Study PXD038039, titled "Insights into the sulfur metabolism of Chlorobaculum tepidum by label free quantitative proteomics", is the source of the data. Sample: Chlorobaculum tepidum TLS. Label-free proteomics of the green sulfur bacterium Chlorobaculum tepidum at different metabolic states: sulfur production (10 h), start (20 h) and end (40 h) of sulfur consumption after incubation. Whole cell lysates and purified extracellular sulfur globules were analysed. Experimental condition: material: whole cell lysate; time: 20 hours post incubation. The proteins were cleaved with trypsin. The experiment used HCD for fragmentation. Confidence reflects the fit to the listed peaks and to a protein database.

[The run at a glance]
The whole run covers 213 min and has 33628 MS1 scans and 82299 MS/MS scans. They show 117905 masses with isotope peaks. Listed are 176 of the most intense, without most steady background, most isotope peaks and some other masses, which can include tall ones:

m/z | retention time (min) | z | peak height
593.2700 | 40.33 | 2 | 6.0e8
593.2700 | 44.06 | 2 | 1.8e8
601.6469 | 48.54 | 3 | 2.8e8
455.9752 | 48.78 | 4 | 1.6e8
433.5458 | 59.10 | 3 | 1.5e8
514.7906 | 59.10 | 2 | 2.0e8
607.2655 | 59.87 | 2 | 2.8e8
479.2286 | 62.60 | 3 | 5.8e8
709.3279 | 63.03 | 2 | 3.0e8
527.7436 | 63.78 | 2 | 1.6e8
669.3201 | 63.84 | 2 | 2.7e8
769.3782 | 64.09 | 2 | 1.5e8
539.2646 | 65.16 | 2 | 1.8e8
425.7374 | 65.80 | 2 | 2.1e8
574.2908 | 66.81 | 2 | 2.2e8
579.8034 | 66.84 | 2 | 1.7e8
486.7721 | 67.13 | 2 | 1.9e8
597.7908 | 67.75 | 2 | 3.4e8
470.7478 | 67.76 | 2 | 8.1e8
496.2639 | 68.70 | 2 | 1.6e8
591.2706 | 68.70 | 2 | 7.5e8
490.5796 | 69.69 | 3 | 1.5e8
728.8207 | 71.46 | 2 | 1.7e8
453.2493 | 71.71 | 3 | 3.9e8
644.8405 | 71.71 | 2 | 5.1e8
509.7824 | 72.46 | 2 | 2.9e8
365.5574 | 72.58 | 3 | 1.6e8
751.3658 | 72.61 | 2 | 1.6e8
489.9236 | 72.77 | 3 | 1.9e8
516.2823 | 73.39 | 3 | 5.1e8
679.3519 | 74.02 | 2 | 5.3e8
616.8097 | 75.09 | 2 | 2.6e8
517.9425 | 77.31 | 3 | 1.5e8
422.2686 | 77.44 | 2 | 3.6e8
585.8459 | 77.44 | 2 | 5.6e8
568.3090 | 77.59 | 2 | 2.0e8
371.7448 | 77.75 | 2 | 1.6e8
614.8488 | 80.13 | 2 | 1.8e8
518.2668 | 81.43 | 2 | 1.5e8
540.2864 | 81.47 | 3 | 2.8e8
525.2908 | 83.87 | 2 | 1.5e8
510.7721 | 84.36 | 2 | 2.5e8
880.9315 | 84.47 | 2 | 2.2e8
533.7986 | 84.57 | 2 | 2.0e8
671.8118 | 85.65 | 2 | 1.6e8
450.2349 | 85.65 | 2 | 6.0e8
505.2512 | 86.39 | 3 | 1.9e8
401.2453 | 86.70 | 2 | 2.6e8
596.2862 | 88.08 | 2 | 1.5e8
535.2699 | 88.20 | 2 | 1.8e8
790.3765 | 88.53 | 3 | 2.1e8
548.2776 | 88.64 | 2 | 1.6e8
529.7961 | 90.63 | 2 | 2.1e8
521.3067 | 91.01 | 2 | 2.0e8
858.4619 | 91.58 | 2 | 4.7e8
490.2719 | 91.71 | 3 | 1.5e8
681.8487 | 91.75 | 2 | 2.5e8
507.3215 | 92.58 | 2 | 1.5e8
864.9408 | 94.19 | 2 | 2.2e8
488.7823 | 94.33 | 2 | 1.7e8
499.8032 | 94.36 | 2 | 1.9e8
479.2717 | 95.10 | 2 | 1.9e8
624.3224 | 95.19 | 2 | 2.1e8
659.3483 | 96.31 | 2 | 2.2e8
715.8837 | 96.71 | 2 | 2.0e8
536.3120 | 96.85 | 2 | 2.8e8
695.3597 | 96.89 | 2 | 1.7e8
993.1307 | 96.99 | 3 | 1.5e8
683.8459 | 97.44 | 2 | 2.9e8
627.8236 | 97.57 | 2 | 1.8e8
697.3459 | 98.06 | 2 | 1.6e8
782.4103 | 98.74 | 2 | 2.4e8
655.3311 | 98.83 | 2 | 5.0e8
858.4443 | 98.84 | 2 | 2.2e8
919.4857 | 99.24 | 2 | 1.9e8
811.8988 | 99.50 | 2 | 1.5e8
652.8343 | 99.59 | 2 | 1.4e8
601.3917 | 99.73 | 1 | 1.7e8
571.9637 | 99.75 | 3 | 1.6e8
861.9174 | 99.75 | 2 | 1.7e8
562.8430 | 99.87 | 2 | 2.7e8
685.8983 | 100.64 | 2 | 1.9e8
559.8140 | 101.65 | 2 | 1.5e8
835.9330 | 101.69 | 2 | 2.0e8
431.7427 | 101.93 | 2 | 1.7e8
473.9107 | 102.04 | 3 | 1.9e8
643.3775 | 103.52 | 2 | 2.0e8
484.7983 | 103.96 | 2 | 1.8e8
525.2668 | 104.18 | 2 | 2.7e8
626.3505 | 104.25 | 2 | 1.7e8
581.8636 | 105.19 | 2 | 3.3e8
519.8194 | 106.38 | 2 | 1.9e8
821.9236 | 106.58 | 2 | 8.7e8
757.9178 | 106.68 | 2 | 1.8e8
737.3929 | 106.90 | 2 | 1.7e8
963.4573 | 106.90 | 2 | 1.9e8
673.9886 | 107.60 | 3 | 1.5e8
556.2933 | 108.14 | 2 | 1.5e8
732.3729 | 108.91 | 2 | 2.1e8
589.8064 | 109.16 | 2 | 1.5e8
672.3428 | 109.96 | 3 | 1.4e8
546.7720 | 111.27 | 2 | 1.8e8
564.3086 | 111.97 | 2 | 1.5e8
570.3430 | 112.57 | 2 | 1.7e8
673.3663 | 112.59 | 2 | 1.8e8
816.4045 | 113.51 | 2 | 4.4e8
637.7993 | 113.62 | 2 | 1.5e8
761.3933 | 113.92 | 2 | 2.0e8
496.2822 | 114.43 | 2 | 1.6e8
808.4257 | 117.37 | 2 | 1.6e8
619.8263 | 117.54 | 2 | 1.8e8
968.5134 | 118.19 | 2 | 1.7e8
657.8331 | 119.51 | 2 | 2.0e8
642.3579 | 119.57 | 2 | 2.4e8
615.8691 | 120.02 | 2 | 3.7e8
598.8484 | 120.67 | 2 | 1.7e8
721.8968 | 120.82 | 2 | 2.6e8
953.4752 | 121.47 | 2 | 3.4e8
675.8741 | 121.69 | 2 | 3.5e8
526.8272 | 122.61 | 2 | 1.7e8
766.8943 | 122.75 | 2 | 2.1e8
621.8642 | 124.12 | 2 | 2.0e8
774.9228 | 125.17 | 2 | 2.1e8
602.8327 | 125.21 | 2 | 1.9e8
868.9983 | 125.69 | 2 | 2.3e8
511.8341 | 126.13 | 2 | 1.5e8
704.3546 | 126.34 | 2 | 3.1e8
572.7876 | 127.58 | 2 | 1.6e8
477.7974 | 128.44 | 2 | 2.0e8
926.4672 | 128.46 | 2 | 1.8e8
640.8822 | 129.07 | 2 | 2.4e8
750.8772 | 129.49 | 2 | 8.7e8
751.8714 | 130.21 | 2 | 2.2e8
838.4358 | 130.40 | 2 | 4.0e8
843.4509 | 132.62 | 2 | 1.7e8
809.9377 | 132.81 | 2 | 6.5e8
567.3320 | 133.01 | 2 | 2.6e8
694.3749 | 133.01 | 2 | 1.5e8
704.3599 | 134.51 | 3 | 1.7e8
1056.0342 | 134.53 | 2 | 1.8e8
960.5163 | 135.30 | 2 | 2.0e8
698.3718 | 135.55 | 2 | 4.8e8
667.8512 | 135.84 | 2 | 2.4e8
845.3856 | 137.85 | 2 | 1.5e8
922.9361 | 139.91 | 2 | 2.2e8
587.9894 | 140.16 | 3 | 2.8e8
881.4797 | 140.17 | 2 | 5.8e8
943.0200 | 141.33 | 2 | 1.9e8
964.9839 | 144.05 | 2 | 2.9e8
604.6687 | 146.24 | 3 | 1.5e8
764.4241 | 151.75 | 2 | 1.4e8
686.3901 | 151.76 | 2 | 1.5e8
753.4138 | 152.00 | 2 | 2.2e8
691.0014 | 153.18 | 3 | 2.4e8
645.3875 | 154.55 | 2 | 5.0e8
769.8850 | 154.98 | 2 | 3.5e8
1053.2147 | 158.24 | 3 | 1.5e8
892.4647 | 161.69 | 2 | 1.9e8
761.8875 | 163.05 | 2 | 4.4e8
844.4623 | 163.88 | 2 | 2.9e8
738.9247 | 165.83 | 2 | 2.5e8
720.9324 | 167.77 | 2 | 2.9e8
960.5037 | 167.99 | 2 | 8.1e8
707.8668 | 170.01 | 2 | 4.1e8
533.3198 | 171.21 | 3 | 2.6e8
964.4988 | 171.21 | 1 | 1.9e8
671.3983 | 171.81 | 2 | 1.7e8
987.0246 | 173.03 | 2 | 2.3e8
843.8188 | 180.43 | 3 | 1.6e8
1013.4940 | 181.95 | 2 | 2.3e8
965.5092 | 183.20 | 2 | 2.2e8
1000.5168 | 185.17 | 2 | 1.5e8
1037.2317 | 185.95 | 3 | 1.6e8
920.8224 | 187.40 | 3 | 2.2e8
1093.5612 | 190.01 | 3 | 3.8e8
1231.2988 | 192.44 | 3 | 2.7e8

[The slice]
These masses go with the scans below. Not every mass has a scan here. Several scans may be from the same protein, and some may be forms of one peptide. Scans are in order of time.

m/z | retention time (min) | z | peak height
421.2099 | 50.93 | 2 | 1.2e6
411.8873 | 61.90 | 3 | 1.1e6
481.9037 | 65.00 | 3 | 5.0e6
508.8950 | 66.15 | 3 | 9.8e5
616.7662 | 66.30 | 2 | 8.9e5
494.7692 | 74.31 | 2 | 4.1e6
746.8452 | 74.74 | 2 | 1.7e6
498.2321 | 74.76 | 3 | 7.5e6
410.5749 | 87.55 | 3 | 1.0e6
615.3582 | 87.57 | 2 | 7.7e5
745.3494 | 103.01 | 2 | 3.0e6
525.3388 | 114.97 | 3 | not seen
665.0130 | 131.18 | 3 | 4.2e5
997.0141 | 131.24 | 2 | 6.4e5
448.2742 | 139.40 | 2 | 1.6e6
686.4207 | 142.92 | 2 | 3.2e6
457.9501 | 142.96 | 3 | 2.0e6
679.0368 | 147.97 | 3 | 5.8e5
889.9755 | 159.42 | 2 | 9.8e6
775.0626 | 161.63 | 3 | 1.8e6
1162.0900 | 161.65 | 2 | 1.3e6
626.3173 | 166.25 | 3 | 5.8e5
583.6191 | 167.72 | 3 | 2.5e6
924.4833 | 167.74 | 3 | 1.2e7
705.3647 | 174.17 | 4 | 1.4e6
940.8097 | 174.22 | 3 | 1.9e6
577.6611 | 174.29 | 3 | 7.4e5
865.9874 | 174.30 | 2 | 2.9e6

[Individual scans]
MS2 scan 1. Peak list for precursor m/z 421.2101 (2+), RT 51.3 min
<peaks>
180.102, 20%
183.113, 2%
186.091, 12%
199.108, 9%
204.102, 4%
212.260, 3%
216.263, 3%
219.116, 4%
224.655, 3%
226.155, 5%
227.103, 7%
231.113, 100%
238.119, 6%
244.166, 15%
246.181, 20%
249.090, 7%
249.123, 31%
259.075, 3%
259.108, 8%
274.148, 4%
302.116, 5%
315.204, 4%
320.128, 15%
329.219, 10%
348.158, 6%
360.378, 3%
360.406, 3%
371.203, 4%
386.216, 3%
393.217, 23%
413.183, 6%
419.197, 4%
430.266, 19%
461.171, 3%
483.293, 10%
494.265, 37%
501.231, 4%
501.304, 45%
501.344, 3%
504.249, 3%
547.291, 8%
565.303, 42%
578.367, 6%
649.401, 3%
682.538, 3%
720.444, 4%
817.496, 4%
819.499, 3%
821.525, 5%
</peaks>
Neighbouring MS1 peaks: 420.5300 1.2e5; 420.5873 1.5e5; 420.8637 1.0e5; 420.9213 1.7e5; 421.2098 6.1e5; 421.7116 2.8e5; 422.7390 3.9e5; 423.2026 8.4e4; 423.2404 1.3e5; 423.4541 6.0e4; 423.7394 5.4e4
Fragment matches: y2 +VK 246.18 | y3 +M[Oxidation] 393.22 | y4 +T 494.27 | y5 +A 565.30 | b3 +EFA 348.16 | y3-CH4SO 329.22 | y4-CH4SO 430.27 | y5-CH4SO 501.30 | y5-H2O 547.29 | y5-H2O^2 274.15 | b2-H2O 259.11 | a2 249.12 | int(ATM[Oxidation]-H2O) 302.12 | int(ATM[Oxidation]) 320.13 | int(ATM[Oxidation]V) 419.20
Rank 1: EFATM[Oxidation]VK
Assignment confidence: firm

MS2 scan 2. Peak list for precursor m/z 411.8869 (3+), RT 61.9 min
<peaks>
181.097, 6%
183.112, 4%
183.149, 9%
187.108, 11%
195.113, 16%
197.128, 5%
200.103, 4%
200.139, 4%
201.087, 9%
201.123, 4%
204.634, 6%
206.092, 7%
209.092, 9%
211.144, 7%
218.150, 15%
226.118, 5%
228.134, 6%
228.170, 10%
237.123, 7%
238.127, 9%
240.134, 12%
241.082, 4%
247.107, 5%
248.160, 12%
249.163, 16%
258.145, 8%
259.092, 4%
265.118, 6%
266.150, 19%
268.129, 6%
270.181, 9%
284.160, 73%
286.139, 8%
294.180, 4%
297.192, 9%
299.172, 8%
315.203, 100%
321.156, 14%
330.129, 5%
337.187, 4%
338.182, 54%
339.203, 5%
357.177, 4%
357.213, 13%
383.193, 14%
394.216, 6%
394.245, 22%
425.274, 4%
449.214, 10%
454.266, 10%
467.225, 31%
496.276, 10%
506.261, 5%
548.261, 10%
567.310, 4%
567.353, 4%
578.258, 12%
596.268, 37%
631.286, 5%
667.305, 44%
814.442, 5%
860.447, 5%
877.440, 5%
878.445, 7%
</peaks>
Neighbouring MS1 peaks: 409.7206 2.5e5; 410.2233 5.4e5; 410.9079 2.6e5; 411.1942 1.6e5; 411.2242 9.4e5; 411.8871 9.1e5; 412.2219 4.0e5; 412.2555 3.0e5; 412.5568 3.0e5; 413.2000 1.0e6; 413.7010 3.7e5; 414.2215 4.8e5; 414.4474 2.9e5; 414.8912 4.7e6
Fragment matches: y2 +YR 338.18 | y3 +E 467.23 | y4 +E 596.27 | y5 +A 667.31 | y7 +PL 877.44 | b2 +VK 228.17 | b3 +E 357.21 | b4 +P 454.27 | b5 +L 567.35 | y2-NH3 321.16 | y3-H2O 449.21 | y4-H2O 578.26 | b2-NH3 211.14 | b3-H2O 339.20 | int(AEE) 330.13
Rank 1: VKEPLAEEYR
Assignment confidence: firm

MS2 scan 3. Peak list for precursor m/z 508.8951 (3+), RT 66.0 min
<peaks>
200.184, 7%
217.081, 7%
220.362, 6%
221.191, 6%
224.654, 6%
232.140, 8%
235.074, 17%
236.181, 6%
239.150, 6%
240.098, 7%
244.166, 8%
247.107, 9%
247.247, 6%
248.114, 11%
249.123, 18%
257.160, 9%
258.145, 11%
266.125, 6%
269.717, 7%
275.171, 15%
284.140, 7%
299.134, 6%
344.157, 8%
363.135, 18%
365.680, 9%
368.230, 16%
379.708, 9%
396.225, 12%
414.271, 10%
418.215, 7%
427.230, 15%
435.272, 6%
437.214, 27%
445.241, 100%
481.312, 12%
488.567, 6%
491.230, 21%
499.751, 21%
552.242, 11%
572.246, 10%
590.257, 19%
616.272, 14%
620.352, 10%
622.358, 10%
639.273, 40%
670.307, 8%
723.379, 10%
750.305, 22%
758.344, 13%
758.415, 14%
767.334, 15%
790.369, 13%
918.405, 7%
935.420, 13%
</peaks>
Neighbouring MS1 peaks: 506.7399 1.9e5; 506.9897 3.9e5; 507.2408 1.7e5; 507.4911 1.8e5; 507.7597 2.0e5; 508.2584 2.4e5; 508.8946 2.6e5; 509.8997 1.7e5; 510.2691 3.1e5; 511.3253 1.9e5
Fragment matches: y3 +FDR 437.21 | y4 +D 552.24 | y5 +S 639.27 | y6 +Q 767.33 | y8 +PA 935.42 | b5 590.26 | b6^2 +P 344.16 | b7 +A 758.34 | y6-NH3 750.31 | b5-H2O 572.25
Rank 1: AGW[Dioxidation]KDPAQSDFDR
Assignment confidence: good

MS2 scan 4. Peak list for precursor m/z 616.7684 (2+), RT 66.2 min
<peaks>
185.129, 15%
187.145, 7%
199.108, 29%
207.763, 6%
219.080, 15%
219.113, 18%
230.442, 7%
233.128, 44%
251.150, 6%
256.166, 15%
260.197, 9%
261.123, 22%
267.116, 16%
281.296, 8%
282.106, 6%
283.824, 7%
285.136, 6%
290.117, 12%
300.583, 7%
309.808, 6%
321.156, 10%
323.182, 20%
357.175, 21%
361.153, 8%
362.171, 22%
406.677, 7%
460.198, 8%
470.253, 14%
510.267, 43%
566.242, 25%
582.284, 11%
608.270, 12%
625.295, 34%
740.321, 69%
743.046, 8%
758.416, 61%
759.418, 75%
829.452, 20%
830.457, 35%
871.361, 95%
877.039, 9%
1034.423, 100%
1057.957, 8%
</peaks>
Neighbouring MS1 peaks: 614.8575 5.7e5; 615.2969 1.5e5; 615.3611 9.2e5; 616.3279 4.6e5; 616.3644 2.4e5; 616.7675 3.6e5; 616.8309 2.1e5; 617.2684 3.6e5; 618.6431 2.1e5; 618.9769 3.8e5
Fragment matches: y4 510.27 | y5 +D 625.30 | y6 +D 740.32 | y7 +M 871.36 | y8 +Y 1034.42 | y9^2 +P 566.24 | b2 +TP 199.11 | b3 +Y 362.17 | y2-NH3 321.16 | y5-NH3 608.27 | int(PY-CO) 233.13 | int(PY) 261.12
Rank 1: TPYMDDATYR
Assignment confidence: firm

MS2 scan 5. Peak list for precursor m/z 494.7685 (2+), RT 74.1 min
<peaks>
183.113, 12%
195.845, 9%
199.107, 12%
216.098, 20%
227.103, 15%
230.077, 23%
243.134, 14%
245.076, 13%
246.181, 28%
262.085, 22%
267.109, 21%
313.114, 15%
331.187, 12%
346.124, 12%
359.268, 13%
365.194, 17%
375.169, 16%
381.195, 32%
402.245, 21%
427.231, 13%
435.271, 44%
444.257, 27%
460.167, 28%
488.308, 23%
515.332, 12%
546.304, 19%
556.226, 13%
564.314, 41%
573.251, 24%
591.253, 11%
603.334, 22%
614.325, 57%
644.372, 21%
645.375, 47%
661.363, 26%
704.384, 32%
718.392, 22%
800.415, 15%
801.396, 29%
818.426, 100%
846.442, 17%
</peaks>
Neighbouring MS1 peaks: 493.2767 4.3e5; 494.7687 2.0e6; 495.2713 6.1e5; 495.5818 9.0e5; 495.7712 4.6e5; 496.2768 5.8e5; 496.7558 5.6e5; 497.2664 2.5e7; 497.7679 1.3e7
Fragment matches: y2 +VK 246.18 | y3 +L 359.27 | y4 +E 488.31 | y5 +D 603.33 | y6 +T 704.38 | y7 +N 818.43 | y7-H2O 800.42 | y7-NH3 801.40 | int(TDE) 346.12 | int(NTDE) 460.17
Rank 1: GINTDELVK
Assignment confidence: firm
Looks chimeric with: QVHQDGTGPEIFR/3 at m/z 495.25, with b3 365.19 | y3 435.27 | y4 564.31 | y5 661.36 | y6 718.39

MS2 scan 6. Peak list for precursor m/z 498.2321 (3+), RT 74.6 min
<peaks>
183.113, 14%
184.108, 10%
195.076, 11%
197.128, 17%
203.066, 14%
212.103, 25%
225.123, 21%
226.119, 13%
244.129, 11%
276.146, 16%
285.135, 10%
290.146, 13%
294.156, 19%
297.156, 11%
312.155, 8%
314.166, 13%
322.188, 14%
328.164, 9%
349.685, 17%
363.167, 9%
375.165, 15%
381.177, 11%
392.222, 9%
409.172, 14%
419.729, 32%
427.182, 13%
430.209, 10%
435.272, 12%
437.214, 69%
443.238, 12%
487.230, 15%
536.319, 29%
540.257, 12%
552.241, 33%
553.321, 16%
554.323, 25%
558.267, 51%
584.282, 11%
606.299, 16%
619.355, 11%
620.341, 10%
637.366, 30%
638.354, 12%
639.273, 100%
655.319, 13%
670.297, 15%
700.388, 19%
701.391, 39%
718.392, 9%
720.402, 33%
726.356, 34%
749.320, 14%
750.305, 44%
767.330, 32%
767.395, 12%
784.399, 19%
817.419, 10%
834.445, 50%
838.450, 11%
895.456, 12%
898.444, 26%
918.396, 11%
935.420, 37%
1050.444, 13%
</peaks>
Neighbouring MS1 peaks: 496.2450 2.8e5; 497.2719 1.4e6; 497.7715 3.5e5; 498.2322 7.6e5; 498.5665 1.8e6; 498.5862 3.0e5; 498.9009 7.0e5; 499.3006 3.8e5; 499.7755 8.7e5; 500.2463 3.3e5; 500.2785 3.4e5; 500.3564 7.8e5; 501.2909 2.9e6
Compared with scan 3, the neutral mass is about 31.99 Da lighter. Recurring here: that scan's y3, y4, y5, y6 and y8. Shifted by that mass, divided by the ion's charge: that scan's b5 to 558.27, b6^2 to 328.16, b7 to 726.36.
Fragment matches: y2 +DR 290.15 | y3 +F 437.21 | y4 +D 552.24 | y5 +S 639.27 | y6 +Q 767.33 | y8 +PA 935.42 | y9 +D 1050.44 | b4 443.24 | b5 +D 558.27 | b6 +P 655.32 | b6^2 328.16 | b7 +A 726.36 | y6-H2O 749.32 | y6-NH3 750.31 | y6-H2O^2 375.17 | y8-NH3 918.40 | b5-H2O 540.26 | int(PAQ) 297.16 | int(WKD) 430.21 | int(GWKD) 487.23
Rank 1: AGWKDPAQSDFDR
Assignment confidence: firm

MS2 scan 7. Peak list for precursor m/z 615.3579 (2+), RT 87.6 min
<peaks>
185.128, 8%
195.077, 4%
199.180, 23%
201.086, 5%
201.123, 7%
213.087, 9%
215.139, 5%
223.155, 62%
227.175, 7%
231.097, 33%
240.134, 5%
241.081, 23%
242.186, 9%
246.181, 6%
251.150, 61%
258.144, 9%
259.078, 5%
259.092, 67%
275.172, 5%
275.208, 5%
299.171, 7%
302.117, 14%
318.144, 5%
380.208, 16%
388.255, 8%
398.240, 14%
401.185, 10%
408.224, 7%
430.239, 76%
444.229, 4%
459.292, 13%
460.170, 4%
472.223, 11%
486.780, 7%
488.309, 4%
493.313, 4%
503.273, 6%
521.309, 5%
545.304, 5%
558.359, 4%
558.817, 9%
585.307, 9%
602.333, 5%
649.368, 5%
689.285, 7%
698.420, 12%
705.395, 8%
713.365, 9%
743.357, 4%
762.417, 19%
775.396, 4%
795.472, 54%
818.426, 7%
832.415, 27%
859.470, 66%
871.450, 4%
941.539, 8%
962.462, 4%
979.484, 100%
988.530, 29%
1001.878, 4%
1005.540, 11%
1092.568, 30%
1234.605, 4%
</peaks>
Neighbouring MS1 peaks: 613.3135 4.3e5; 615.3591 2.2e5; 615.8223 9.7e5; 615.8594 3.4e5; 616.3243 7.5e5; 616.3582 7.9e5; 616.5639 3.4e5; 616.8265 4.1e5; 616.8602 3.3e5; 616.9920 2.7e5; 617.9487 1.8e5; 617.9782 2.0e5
Against scan 5, this peptide measures about 241.18 Da heavier. Shared peaks include scan 5's y2, y4 and y7.
Fragment matches: y2 +VK 246.18 | y4 +EL 488.31 | y7 +NTD 818.43 | y9 +GI 988.53 | y10^2 +K 558.82 | b2 +LK 242.19 | b8 871.45
Rank 1: LKGINTDELVK
Assignment confidence: good
Looks chimeric with: EELPGM[Oxidation]VALQK/2 at m/z 615.82, with b2 259.09 | y2 275.17 | y3 388.26 | y4 459.29 | y5 558.36 | y6 705.40 | y7 762.42 | y8 859.47

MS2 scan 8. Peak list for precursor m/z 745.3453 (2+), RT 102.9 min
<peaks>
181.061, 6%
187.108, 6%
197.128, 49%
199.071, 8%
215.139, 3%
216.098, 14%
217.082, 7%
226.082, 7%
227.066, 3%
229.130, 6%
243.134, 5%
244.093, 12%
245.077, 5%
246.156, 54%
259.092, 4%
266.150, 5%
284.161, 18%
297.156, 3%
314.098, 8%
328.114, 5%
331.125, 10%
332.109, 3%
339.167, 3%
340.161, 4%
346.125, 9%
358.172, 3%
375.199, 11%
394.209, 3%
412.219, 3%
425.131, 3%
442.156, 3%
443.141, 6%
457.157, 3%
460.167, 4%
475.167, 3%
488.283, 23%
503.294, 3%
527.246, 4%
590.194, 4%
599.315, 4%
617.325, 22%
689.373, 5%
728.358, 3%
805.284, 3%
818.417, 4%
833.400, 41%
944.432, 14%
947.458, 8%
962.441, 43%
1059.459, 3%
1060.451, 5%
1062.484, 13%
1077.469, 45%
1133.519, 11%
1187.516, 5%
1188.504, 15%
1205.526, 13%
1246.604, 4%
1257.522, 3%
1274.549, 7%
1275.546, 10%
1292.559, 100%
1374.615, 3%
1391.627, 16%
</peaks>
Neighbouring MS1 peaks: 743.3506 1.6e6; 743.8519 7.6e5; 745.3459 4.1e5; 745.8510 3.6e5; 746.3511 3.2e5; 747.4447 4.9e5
Fragment matches: y4 503.29 | y5 +W 689.37 | y6 +E 818.42 | y7 +E 947.46 | y8 +D 1062.48 | y9 +A 1133.52 | y10 +L 1246.60 | b2 +EN 244.09 | b2-H2O 226.08 | b2-NH3 227.07 | b3-H2O 339.17 | a2 216.10
Rank 1: ENLADEEWNITR
Assignment confidence: good

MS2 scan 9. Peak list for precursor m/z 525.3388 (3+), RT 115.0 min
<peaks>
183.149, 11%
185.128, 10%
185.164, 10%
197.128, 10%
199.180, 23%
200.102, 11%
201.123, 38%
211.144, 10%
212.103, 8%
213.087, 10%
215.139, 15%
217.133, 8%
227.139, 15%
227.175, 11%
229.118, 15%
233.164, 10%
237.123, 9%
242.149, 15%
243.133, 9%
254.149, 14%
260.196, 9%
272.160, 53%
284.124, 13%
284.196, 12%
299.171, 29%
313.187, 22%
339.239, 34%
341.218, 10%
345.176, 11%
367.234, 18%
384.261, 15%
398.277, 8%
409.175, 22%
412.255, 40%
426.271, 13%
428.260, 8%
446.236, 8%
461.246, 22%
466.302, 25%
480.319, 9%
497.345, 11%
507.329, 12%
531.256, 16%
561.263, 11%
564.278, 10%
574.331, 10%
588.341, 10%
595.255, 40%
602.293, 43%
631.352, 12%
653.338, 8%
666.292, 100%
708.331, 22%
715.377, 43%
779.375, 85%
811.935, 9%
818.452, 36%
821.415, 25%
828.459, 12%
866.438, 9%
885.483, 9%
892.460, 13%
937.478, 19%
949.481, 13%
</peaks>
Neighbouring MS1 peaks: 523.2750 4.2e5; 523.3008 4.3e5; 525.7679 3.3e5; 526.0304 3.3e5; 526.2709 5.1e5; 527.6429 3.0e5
Fragment matches: -
Rank 1: not identified
Several fragments fit a peptide of similar m/z: TGLLAWM[Oxidation]DK/2 at m/z 525.77, with b3 272.16 | y3 409.18 | y4 595.26 | y5 666.29 | y6 779.38 | y7 892.46 | y8 949.48

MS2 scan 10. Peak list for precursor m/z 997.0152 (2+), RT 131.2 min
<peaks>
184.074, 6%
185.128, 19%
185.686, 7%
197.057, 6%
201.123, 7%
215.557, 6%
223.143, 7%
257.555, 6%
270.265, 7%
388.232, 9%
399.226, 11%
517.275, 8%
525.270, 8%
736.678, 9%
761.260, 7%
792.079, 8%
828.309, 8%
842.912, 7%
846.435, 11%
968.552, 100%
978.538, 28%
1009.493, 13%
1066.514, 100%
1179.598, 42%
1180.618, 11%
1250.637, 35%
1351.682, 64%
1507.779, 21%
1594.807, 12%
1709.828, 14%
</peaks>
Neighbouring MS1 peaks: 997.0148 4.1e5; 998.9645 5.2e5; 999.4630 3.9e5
Fragment matches: y4 388.23 | y5 +E 517.28 | y8 +ETV 846.44 | y9 +Y 1009.49 | y10 +G 1066.51 | y11 +I 1179.60 | y12 +A 1250.64 | y13 +T 1351.68 | y15 +GV 1507.78 | y16 +S 1594.81 | y17 +D 1709.83 | b2 +AL 185.13 | b4 +VD 399.23 | b6-H2O 525.27 | int(VT) 201.12
Rank 1: ALVDSGVTAIGYETVEVGGR
Assignment confidence: firm

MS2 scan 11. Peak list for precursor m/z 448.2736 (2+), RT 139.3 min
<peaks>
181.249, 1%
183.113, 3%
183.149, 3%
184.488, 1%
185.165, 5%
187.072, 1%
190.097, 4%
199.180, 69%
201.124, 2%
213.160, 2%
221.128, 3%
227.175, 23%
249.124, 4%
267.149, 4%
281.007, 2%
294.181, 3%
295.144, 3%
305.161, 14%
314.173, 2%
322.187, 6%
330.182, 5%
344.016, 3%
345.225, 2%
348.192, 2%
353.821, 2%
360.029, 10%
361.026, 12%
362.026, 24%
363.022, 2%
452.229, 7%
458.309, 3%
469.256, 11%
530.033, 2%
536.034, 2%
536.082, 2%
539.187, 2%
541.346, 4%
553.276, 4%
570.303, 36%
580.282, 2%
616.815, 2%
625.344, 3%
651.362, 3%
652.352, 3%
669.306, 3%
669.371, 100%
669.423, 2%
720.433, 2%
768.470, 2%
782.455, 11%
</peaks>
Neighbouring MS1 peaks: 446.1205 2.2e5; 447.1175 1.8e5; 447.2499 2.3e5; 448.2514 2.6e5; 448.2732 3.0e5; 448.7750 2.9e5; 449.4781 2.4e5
Fragment matches: y2 +FR 322.19 | y3 +F 469.26 | y4 +T 570.30 | y5 +V 669.37 | y6 +I 782.46 | b2 +LI 227.18 | y2-NH3 305.16 | y3-NH3 452.23 | y4-NH3 553.28 | y5-H2O 651.36 | a2 199.18 | int(VT-H2O) 183.11 | int(IV-CO) 185.17 | int(VT) 201.12 | int(IV) 213.16 | int(TF-CO) 221.13 | int(TF) 249.12 | int(FF-CO) 267.15 | int(FF) 295.14 | int(VTF-H2O) 330.18 | int(VTF) 348.19
Rank 1: LIVTFFR
Assignment confidence: firm

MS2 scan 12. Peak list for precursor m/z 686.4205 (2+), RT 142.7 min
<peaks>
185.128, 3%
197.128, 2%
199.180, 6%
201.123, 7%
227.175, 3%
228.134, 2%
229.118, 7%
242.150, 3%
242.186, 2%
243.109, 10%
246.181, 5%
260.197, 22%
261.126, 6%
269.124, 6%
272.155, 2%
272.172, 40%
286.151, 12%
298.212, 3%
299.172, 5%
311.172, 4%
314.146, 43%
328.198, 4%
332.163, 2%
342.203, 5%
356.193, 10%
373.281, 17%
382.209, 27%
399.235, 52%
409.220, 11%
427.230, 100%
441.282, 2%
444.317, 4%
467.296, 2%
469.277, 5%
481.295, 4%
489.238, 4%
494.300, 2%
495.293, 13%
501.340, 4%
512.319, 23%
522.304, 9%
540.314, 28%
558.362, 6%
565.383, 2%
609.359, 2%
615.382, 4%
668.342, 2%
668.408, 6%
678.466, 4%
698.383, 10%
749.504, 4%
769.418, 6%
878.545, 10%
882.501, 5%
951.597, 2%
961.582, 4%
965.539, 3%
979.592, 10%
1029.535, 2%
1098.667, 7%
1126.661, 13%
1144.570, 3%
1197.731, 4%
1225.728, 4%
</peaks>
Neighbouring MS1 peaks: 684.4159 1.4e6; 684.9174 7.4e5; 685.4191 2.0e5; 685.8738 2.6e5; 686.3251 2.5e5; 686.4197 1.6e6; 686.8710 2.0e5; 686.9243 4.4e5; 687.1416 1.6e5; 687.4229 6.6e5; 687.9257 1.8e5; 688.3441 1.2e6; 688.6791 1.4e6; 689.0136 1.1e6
Fragment matches: y2 +VK 246.18 | y4 +TF 494.30 | b5 565.38 | b6 +L 678.47 | b7 +A 749.50 | b8 +E 878.55 | b9 +T 979.59 | b10 +F 1126.66 | b11 +V 1225.73 | y11-H2O 1197.73 | b9-H2O 961.58 | b9-H2O^2 481.30 | a9 951.60 | a10 1098.67
Rank 1: RPVVILAETFVK
Assignment confidence: good

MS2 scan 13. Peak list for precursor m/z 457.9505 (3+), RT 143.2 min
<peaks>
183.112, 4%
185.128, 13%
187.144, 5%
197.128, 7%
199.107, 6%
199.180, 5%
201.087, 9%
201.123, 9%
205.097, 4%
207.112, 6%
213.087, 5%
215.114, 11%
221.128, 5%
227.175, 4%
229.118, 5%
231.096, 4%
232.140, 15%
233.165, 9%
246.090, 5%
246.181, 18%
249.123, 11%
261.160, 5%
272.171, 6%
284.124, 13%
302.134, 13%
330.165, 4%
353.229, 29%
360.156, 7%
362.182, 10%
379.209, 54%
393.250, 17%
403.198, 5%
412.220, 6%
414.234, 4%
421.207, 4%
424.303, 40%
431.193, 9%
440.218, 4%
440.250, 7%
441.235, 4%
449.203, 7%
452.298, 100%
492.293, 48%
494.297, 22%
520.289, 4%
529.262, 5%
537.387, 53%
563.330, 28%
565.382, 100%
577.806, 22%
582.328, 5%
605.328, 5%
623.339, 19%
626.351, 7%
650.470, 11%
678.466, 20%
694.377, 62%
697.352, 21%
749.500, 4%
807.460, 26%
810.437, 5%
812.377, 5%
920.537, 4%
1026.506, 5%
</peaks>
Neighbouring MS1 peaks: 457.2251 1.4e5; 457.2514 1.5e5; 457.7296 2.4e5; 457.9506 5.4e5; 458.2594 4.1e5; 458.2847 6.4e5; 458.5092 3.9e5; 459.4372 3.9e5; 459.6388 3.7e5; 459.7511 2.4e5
The same neutral mass as scan 12, in a different charge state. The peaks in common include scan 12's b5, b6, b7, y2 and y4.
Fragment matches: y2 +VK 246.18 | y3 +F 393.25 | y3^2 197.13 | y4 +T 494.30 | y5 +E 623.34 | y6 +A 694.38 | y7 +L 807.46 | y8 +I 920.54 | b3 +RPV 353.23 | b4 +V 452.30 | b5 +I 565.38 | b6 +L 678.47 | b7 +A 749.50 | y5-H2O 605.33 | a4 424.30 | a5 537.39 | a6 650.47 | int(LA) 185.13 | int(IL-CO) 199.18 | int(AE) 201.09 | int(ET-H2O) 213.09 | int(TF-CO) 221.13 | int(IL) 227.18 | int(ET) 231.10 | int(TF) 249.12 | int(AET-H2O) 284.12 | int(AET) 302.13 | int(AETF) 449.20
Rank 1: RPVVILAETFVK
Assignment confidence: firm
Looks chimeric with: KTLDPAKDGLDIALFGR/4 at m/z 458.26, with y2 232.14 | y3 379.21 | y4 492.29 | y5 563.33 | b6 626.35

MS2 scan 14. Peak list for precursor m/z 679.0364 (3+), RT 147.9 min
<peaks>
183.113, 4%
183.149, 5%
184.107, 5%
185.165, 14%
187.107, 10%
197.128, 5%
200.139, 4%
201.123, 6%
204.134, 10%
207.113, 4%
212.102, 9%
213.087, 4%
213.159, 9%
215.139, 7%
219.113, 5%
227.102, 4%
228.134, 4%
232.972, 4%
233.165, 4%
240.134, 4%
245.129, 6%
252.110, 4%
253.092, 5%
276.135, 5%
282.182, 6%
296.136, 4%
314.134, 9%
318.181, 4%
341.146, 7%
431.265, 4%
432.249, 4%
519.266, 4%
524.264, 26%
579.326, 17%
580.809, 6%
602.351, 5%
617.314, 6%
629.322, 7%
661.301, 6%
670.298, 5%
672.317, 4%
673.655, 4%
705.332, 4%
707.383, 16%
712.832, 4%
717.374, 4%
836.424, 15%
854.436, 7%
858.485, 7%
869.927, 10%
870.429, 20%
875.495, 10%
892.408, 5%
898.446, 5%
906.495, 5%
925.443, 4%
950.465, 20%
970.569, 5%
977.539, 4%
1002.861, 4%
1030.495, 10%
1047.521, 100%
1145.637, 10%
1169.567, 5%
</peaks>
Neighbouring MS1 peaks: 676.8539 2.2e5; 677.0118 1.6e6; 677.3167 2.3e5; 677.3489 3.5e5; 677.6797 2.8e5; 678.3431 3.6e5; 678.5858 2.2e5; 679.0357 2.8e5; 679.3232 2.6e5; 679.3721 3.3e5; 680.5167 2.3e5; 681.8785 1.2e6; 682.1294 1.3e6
Fragment matches: y5 579.33 | y6 +Q 707.38 | y7 +E 836.42 | y8 +N 950.47 | y9 +P 1047.52 | y9^2 524.26 | y10^2 +L 580.81 | b8 875.50 | y9-NH3 1030.50 | b2-NH3 240.13 | b9-H2O 970.57 | int(SI-H2O) 183.11 | int(PN-CO) 184.11 | int(IV-CO) 185.17 | int(SI) 201.12 | int(PN) 212.10 | int(IV) 213.16 | int(FA) 219.11 | int(ALP) 282.18 | int(VFA) 318.18 | int(PNE) 341.15 | int(IVFA) 431.27
Rank 1: QKTSIVFALPNEQGSLFR
Assignment confidence: good

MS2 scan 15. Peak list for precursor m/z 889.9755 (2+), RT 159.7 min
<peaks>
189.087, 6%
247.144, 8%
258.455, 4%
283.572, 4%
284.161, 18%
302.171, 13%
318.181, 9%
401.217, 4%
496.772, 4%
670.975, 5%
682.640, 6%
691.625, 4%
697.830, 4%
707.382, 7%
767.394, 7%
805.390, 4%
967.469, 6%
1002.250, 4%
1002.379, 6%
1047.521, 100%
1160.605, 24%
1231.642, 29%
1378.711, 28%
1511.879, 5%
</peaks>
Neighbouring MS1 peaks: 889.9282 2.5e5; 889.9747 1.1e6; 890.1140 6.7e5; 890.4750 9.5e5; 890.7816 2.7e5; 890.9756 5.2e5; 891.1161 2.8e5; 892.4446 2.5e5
Fragment matches: y6 707.38 | y9 +PNE 1047.52 | y10 +L 1160.61 | y11 +A 1231.64 | y12 +F 1378.71 | b2 +TS 189.09 | b3 +I 302.17 | b3-H2O 284.16 | int(VF) 247.14 | int(VFA) 318.18
Rank 1: TSIVFALPNEQGSLFR
Assignment confidence: good

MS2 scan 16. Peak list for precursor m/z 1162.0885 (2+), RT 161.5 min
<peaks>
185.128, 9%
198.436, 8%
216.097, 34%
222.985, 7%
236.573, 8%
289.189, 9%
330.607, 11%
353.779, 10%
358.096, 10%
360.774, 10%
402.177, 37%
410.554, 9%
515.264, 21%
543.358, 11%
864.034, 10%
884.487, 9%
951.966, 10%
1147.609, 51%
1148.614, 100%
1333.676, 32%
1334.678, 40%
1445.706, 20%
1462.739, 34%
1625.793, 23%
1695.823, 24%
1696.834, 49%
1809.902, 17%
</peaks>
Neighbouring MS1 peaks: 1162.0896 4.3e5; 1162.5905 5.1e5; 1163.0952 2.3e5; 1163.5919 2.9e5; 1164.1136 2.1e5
Fragment matches: y5 543.36 | y11 1147.61 | y13 +GE 1333.68 | y16 +AYQ 1695.82 | b2 +TN 216.10 | b3 +W 402.18 | b4 +L 515.26 | y13 13C 1334.68
Rank 1: TNWLIAYQGEPGAYSEIAALR
Assignment confidence: good

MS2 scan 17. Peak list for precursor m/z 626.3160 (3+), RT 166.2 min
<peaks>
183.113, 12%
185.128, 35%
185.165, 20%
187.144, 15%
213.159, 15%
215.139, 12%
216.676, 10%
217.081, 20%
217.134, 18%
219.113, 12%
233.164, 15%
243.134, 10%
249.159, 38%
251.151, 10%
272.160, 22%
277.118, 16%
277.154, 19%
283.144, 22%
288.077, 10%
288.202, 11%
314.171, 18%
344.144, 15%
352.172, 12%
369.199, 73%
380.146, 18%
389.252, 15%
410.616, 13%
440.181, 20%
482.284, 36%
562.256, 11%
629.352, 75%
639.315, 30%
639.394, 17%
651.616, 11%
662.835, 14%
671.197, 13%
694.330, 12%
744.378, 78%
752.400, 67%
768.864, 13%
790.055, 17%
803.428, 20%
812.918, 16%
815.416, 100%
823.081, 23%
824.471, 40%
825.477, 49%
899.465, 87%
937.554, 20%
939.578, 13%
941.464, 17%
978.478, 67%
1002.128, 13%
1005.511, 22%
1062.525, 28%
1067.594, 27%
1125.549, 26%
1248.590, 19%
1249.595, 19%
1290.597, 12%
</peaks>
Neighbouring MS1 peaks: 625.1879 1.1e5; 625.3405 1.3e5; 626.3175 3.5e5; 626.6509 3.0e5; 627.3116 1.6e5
Fragment matches: y3 +GHR 369.20 | y4 +I 482.28 | y5 +F 629.35 | y6 +D 744.38 | y7 +A 815.42 | y8 +Y 978.48 | y9 +F 1125.55 | b5 639.32 | b6 +L 752.40 | b7 +F 899.47 | b8 +Y 1062.53 | b10 +AD 1248.59 | y3-NH3 352.17 | b2-NH3 183.11 | int(AF) 219.11 | int(YL-CO) 249.16 | int(FE) 277.12 | int(YL) 277.15 | int(FEY) 440.18 | b10 13C 1249.60
Rank 1: KAFEYLFYADFIGHR
Assignment confidence: firm

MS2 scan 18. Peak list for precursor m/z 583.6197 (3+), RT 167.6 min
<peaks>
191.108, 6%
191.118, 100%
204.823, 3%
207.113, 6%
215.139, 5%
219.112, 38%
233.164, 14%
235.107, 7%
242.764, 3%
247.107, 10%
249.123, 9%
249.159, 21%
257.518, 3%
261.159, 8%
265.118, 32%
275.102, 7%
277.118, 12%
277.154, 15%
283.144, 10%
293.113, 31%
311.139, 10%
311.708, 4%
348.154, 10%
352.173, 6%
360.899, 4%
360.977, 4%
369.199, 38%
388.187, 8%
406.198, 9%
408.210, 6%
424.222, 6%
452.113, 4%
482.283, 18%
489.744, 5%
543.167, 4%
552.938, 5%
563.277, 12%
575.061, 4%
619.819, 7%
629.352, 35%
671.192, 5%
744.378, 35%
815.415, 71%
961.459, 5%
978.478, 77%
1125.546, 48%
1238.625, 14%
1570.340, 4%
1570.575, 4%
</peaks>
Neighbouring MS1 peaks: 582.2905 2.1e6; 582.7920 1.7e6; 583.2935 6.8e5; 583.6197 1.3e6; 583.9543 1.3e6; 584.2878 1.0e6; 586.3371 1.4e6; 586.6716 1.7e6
Against scan 17, the neutral mass is about 128.09 Da lighter. Shared peaks include that scan's y3, y4, y5, y6, y7, y8 and y9.
Fragment matches: y3 +GHR 369.20 | y4 +I 482.28 | y5 +F 629.35 | y6 +D 744.38 | y7 +A 815.42 | y7^2 408.21 | y8 +Y 978.48 | y8^2 489.74 | y9 +F 1125.55 | y9^2 563.28 | y10 +L 1238.63 | y10^2 619.82 | b2 +AF 219.11 | b3 +E 348.15 | y3-NH3 352.17 | y8-NH3 961.46 | a2 191.12 | int(YA-CO) 207.11 | int(LF-CO) 233.16 | int(YA) 235.11 | int(FE-CO) 249.12 | int(YL-CO) 249.16 | int(LF) 261.16 | int(EY-CO) 265.12 | int(EY-H2O) 275.10 | int(FE) 277.12 | int(YL) 277.15 | int(FY-CO) 283.14 | int(EY) 293.11 | int(FY) 311.14 | int(EYL-H2O) 388.19 | int(EYL) 406.20 | int(YLF) 424.22
Rank 1: AFEYLFYADFIGHR
Assignment confidence: firm

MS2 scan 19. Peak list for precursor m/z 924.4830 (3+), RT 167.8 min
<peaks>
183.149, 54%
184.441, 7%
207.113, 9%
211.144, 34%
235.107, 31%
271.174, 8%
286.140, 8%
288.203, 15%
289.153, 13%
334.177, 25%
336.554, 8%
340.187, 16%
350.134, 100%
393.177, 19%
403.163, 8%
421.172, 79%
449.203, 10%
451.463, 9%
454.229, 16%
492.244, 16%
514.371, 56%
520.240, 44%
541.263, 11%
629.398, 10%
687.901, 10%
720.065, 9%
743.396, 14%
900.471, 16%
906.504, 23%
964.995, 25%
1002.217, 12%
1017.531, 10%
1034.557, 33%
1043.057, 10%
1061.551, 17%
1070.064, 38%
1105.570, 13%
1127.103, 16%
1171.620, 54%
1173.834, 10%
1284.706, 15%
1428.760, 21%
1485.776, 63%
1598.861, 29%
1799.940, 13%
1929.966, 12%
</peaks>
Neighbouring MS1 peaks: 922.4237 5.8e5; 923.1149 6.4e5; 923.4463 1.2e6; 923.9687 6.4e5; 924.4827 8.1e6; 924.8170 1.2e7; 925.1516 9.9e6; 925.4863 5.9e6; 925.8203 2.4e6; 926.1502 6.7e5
Fragment matches: y2 +LR 288.20 | y4 +LL 514.37 | y5 +D 629.40 | y7 +NY 906.50 | y8 +Q 1034.56 | y9 +H 1171.62 | y10 +I 1284.71 | y12 +GS 1428.76 | y13 +G 1485.78 | y13^2 743.40 | y14 +L 1598.86 | y16 +NS 1799.94 | y16^2 900.47 | y17^2 +E 965.00 | y19^2 +PI 1070.06 | b3 +ADY 350.13 | b4 +A 421.17 | b5 +V 520.24 | y2-NH3 271.17 | y8-NH3 1017.53 | y19-NH3^2 1061.55 | b4-H2O 403.16 | a4 393.18 | a5 492.24 | int(IP-CO) 183.15 | int(YA-CO) 207.11 | int(IP) 211.14 | int(YA) 235.11 | int(YAV) 334.18 | int(PIE) 340.19 | int(DYAV) 449.20 | int(PIEN) 454.23 | int(PIENS) 541.26
Rank 1: ADYAVIPIENSLGGSIHQNYDLLLR
Assignment confidence: firm

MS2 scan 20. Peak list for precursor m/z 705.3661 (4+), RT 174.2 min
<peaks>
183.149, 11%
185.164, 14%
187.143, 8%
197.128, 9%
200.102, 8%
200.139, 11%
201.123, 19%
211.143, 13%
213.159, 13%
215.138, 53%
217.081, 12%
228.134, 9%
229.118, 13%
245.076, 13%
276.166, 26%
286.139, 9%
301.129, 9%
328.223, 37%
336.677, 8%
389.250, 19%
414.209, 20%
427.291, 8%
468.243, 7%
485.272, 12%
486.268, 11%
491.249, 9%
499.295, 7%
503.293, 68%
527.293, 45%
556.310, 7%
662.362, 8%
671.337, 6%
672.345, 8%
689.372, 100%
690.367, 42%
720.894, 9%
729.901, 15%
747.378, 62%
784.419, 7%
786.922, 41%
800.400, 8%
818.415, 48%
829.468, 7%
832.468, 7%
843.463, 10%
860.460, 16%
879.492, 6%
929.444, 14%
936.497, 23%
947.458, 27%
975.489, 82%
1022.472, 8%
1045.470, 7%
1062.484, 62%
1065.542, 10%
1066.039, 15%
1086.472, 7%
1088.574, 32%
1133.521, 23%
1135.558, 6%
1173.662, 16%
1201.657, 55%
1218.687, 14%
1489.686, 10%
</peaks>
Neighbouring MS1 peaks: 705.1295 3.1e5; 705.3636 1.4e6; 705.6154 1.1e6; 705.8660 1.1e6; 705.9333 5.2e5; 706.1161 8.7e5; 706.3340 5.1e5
Compared with scan 8, the neutral mass is about 1328.76 Da heavier. Recurring here: scan 8's y4, y5, y6, y7, y8 and y9.
Fragment matches: y2 +TR 276.17 | y3 +I 389.25 | y4 +N 503.29 | y5 +W 689.37 | y6 +E 818.42 | y7 +E 947.46 | y8 +D 1062.48 | y9 +A 1133.52 | y12 +ENL 1489.69 | b4 414.21 | b5 +L 527.29 | b7 +YG 747.38 | b8 +L 860.46 | b9 +D 975.49 | b10 +I 1088.57 | b11 +L 1201.66 | b13^2 +KE 729.90 | b14^2 +N 786.92 | b15^2 +L 843.46 | b17^2 +AD 936.50 | b19^2 +EE 1065.54 | y4-NH3 486.27 | y6-H2O 800.40 | y7-H2O 929.44 | b6-H2O 672.35 | b6-H2O^2 336.68 | b13-H2O^2 720.89 | a5 499.30 | a8 832.47 | a11 1173.66 | int(IT-CO) 187.14 | int(IT-H2O) 197.13 | int(NL-CO) 200.14 | int(LD-CO) 201.12 | int(IT) 215.14 | int(DE-CO) 217.08 | int(NL) 228.13 | int(LD) 229.12 | int(DE) 245.08 | int(GLD) 286.14 | int(WN) 301.13 | int(LKEN) 485.27 | b19^2 13C 1066.04
Rank 1: RAGELYGLDILKENLADEEWNITR
Assignment confidence: firm

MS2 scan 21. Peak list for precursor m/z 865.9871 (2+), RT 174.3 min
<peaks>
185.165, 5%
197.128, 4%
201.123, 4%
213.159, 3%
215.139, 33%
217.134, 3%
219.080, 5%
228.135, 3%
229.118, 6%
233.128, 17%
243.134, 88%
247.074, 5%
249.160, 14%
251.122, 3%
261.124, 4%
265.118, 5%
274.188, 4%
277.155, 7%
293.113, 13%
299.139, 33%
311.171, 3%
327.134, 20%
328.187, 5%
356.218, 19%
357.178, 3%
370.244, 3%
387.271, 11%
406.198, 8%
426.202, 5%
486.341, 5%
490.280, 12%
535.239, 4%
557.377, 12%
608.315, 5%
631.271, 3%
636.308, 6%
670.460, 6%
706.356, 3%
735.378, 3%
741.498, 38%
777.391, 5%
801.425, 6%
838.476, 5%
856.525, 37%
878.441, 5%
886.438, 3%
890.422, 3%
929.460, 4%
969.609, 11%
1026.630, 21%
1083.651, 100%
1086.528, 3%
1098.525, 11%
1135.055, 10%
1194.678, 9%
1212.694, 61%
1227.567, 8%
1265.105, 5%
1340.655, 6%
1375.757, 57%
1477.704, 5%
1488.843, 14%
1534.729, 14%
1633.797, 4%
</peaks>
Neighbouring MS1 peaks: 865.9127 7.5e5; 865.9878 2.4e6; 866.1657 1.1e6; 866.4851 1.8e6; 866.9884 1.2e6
Fragment matches: y2 +VR 274.19 | y3 +I 387.27 | y4 +V 486.34 | y5 +A 557.38 | y6 +L 670.46 | y7 +A 741.50 | y8 +D 856.53 | y9 +I 969.61 | y10 +G 1026.63 | y11 +G 1083.65 | y12 +E 1212.69 | y13 +Y 1375.76 | y14 +I 1488.84 | b2 +IE 243.13 | b3 +I 356.22 | y3-NH3 370.24 | y12-H2O 1194.68 | a2 215.14 | int(VI-CO) 185.17 | int(ID-CO) 201.12 | int(VI) 213.16 | int(GGI) 228.14 | int(ID) 229.12 | int(IY-CO) 249.16 | int(YE-CO) 265.12 | int(IY) 277.16 | int(YE) 293.11 | int(EGGI) 357.18 | int(EIY) 406.20 | int(EIYE) 535.24
Rank 1: IEIYEGGIDALAVIVR
Assignment confidence: firm

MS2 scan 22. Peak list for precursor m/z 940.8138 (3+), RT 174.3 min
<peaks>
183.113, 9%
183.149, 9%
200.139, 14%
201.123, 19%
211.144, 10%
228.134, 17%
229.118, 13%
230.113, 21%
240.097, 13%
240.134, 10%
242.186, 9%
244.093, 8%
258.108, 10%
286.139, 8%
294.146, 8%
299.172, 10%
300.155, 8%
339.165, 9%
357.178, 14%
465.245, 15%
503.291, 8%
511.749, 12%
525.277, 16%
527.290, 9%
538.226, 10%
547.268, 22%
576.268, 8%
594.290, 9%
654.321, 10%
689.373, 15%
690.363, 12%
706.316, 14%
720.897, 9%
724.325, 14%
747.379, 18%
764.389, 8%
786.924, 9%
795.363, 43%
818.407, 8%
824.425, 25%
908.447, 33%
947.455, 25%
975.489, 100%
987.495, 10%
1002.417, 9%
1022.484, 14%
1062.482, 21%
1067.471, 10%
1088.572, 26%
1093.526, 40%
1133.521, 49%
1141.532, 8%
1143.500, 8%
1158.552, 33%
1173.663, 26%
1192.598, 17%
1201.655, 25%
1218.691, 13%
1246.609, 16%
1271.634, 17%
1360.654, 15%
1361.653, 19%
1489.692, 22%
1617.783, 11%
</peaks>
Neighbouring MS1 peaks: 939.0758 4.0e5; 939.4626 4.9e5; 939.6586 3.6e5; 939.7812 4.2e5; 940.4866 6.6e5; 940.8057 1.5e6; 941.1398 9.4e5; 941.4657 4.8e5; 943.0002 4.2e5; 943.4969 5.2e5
Fragment matches: y4 503.29 | y5 +W 689.37 | y6 +E 818.41 | y7 +E 947.46 | y8 +D 1062.48 | y9 +A 1133.52 | y10 +L 1246.61 | y11 +N 1360.65 | y12 +E 1489.69 | y13 +K 1617.78 | b5 527.29 | b6 +Y 690.36 | b7 +G 747.38 | b9 +LD 975.49 | b10 +I 1088.57 | b11 +L 1201.66 | b14^2 +KEN 786.92 | b13-H2O^2 720.90 | a11 1173.66 | int(AGE-H2O) 240.10 | int(AGE) 258.11 | int(GLD) 286.14 | int(NLA) 299.17 | int(GEL) 300.16 | int(ENL-H2O) 339.17 | int(ENL) 357.18 | y11 13C 1361.65
Rank 1: RAGELYGLDILKENLADEEWNITR selected as M+2
Assignment confidence: good

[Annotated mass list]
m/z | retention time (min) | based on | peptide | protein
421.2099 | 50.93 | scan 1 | EFATM[Oxidation]VK | pheA
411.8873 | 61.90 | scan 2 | VKEPLAEEYR | ald
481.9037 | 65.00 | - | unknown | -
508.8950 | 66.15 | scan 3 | AGW[Dioxidation]KDPAQSDFDR | sixA
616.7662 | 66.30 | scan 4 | TPYMDDATYR | Outer membrane lipoprotein Blc (Q8KDF4)
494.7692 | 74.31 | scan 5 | GINTDELVK | Outer membrane lipoprotein Blc (Q8KDF4)
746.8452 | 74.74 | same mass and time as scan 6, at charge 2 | AGWKDPAQSDFDR | sixA
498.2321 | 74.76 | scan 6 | AGWKDPAQSDFDR | sixA
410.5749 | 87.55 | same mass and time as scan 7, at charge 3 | LKGINTDELVK | Outer membrane lipoprotein Blc (Q8KDF4)
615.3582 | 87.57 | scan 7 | LKGINTDELVK | Outer membrane lipoprotein Blc (Q8KDF4)
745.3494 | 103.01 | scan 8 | ENLADEEWNITR | pheA
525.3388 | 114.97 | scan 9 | unknown | -
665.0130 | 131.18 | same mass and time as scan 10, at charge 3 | ALVDSGVTAIGYETVEVGGR | ald
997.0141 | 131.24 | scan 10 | ALVDSGVTAIGYETVEVGGR | ald
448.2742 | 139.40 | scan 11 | LIVTFFR | Outer membrane lipoprotein Blc (Q8KDF4)
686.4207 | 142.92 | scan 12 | RPVVILAETFVK | pheA
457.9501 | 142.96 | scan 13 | RPVVILAETFVK | pheA
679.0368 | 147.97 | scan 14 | QKTSIVFALPNEQGSLFR | pheA
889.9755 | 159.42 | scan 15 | TSIVFALPNEQGSLFR | pheA
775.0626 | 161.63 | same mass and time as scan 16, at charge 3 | TNWLIAYQGEPGAYSEIAALR | pheA
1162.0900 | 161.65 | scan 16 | TNWLIAYQGEPGAYSEIAALR | pheA
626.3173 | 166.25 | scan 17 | KAFEYLFYADFIGHR | pheA
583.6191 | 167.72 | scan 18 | AFEYLFYADFIGHR | pheA
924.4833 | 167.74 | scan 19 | ADYAVIPIENSLGGSIHQNYDLLLR | pheA
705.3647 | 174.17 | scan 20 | RAGELYGLDILKENLADEEWNITR | pheA
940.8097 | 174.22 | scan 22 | RAGELYGLDILKENLADEEWNITR selected as M+2 | pheA
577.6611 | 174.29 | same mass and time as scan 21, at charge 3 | IEIYEGGIDALAVIVR | sixA
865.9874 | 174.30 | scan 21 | IEIYEGGIDALAVIVR | sixA

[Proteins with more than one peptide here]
- Scans 1, 8, 12, 13, 14, 15, 16, 17, 18, 19, 20 and 22: 10 peptides of Prephenate dehydratase (pheA, Q8KBW6). These scans cover residues 2-22, 44-80, 149-172, 196-213, 236-250 and 264-270 of its 280 residues.
- Scans 2 and 10: 2 peptides of Alanine dehydrogenase (ald, Q8KEI3). These scans cover residues 86-95 and 118-137 of its 380 residues.
- Scans 3, 6 and 21: 2 peptides of Phosphohistidine phosphatase SixA (sixA, Q8KG77). These scans cover residues 12-24 and 81-96 of its 163 residues.
- Scans 4, 5, 7 and 11: 4 peptides of Outer membrane lipoprotein Blc (CT1096, Q8KDF4). These scans cover residues 90-96, 130-139 and 147-157 of its 161 residues.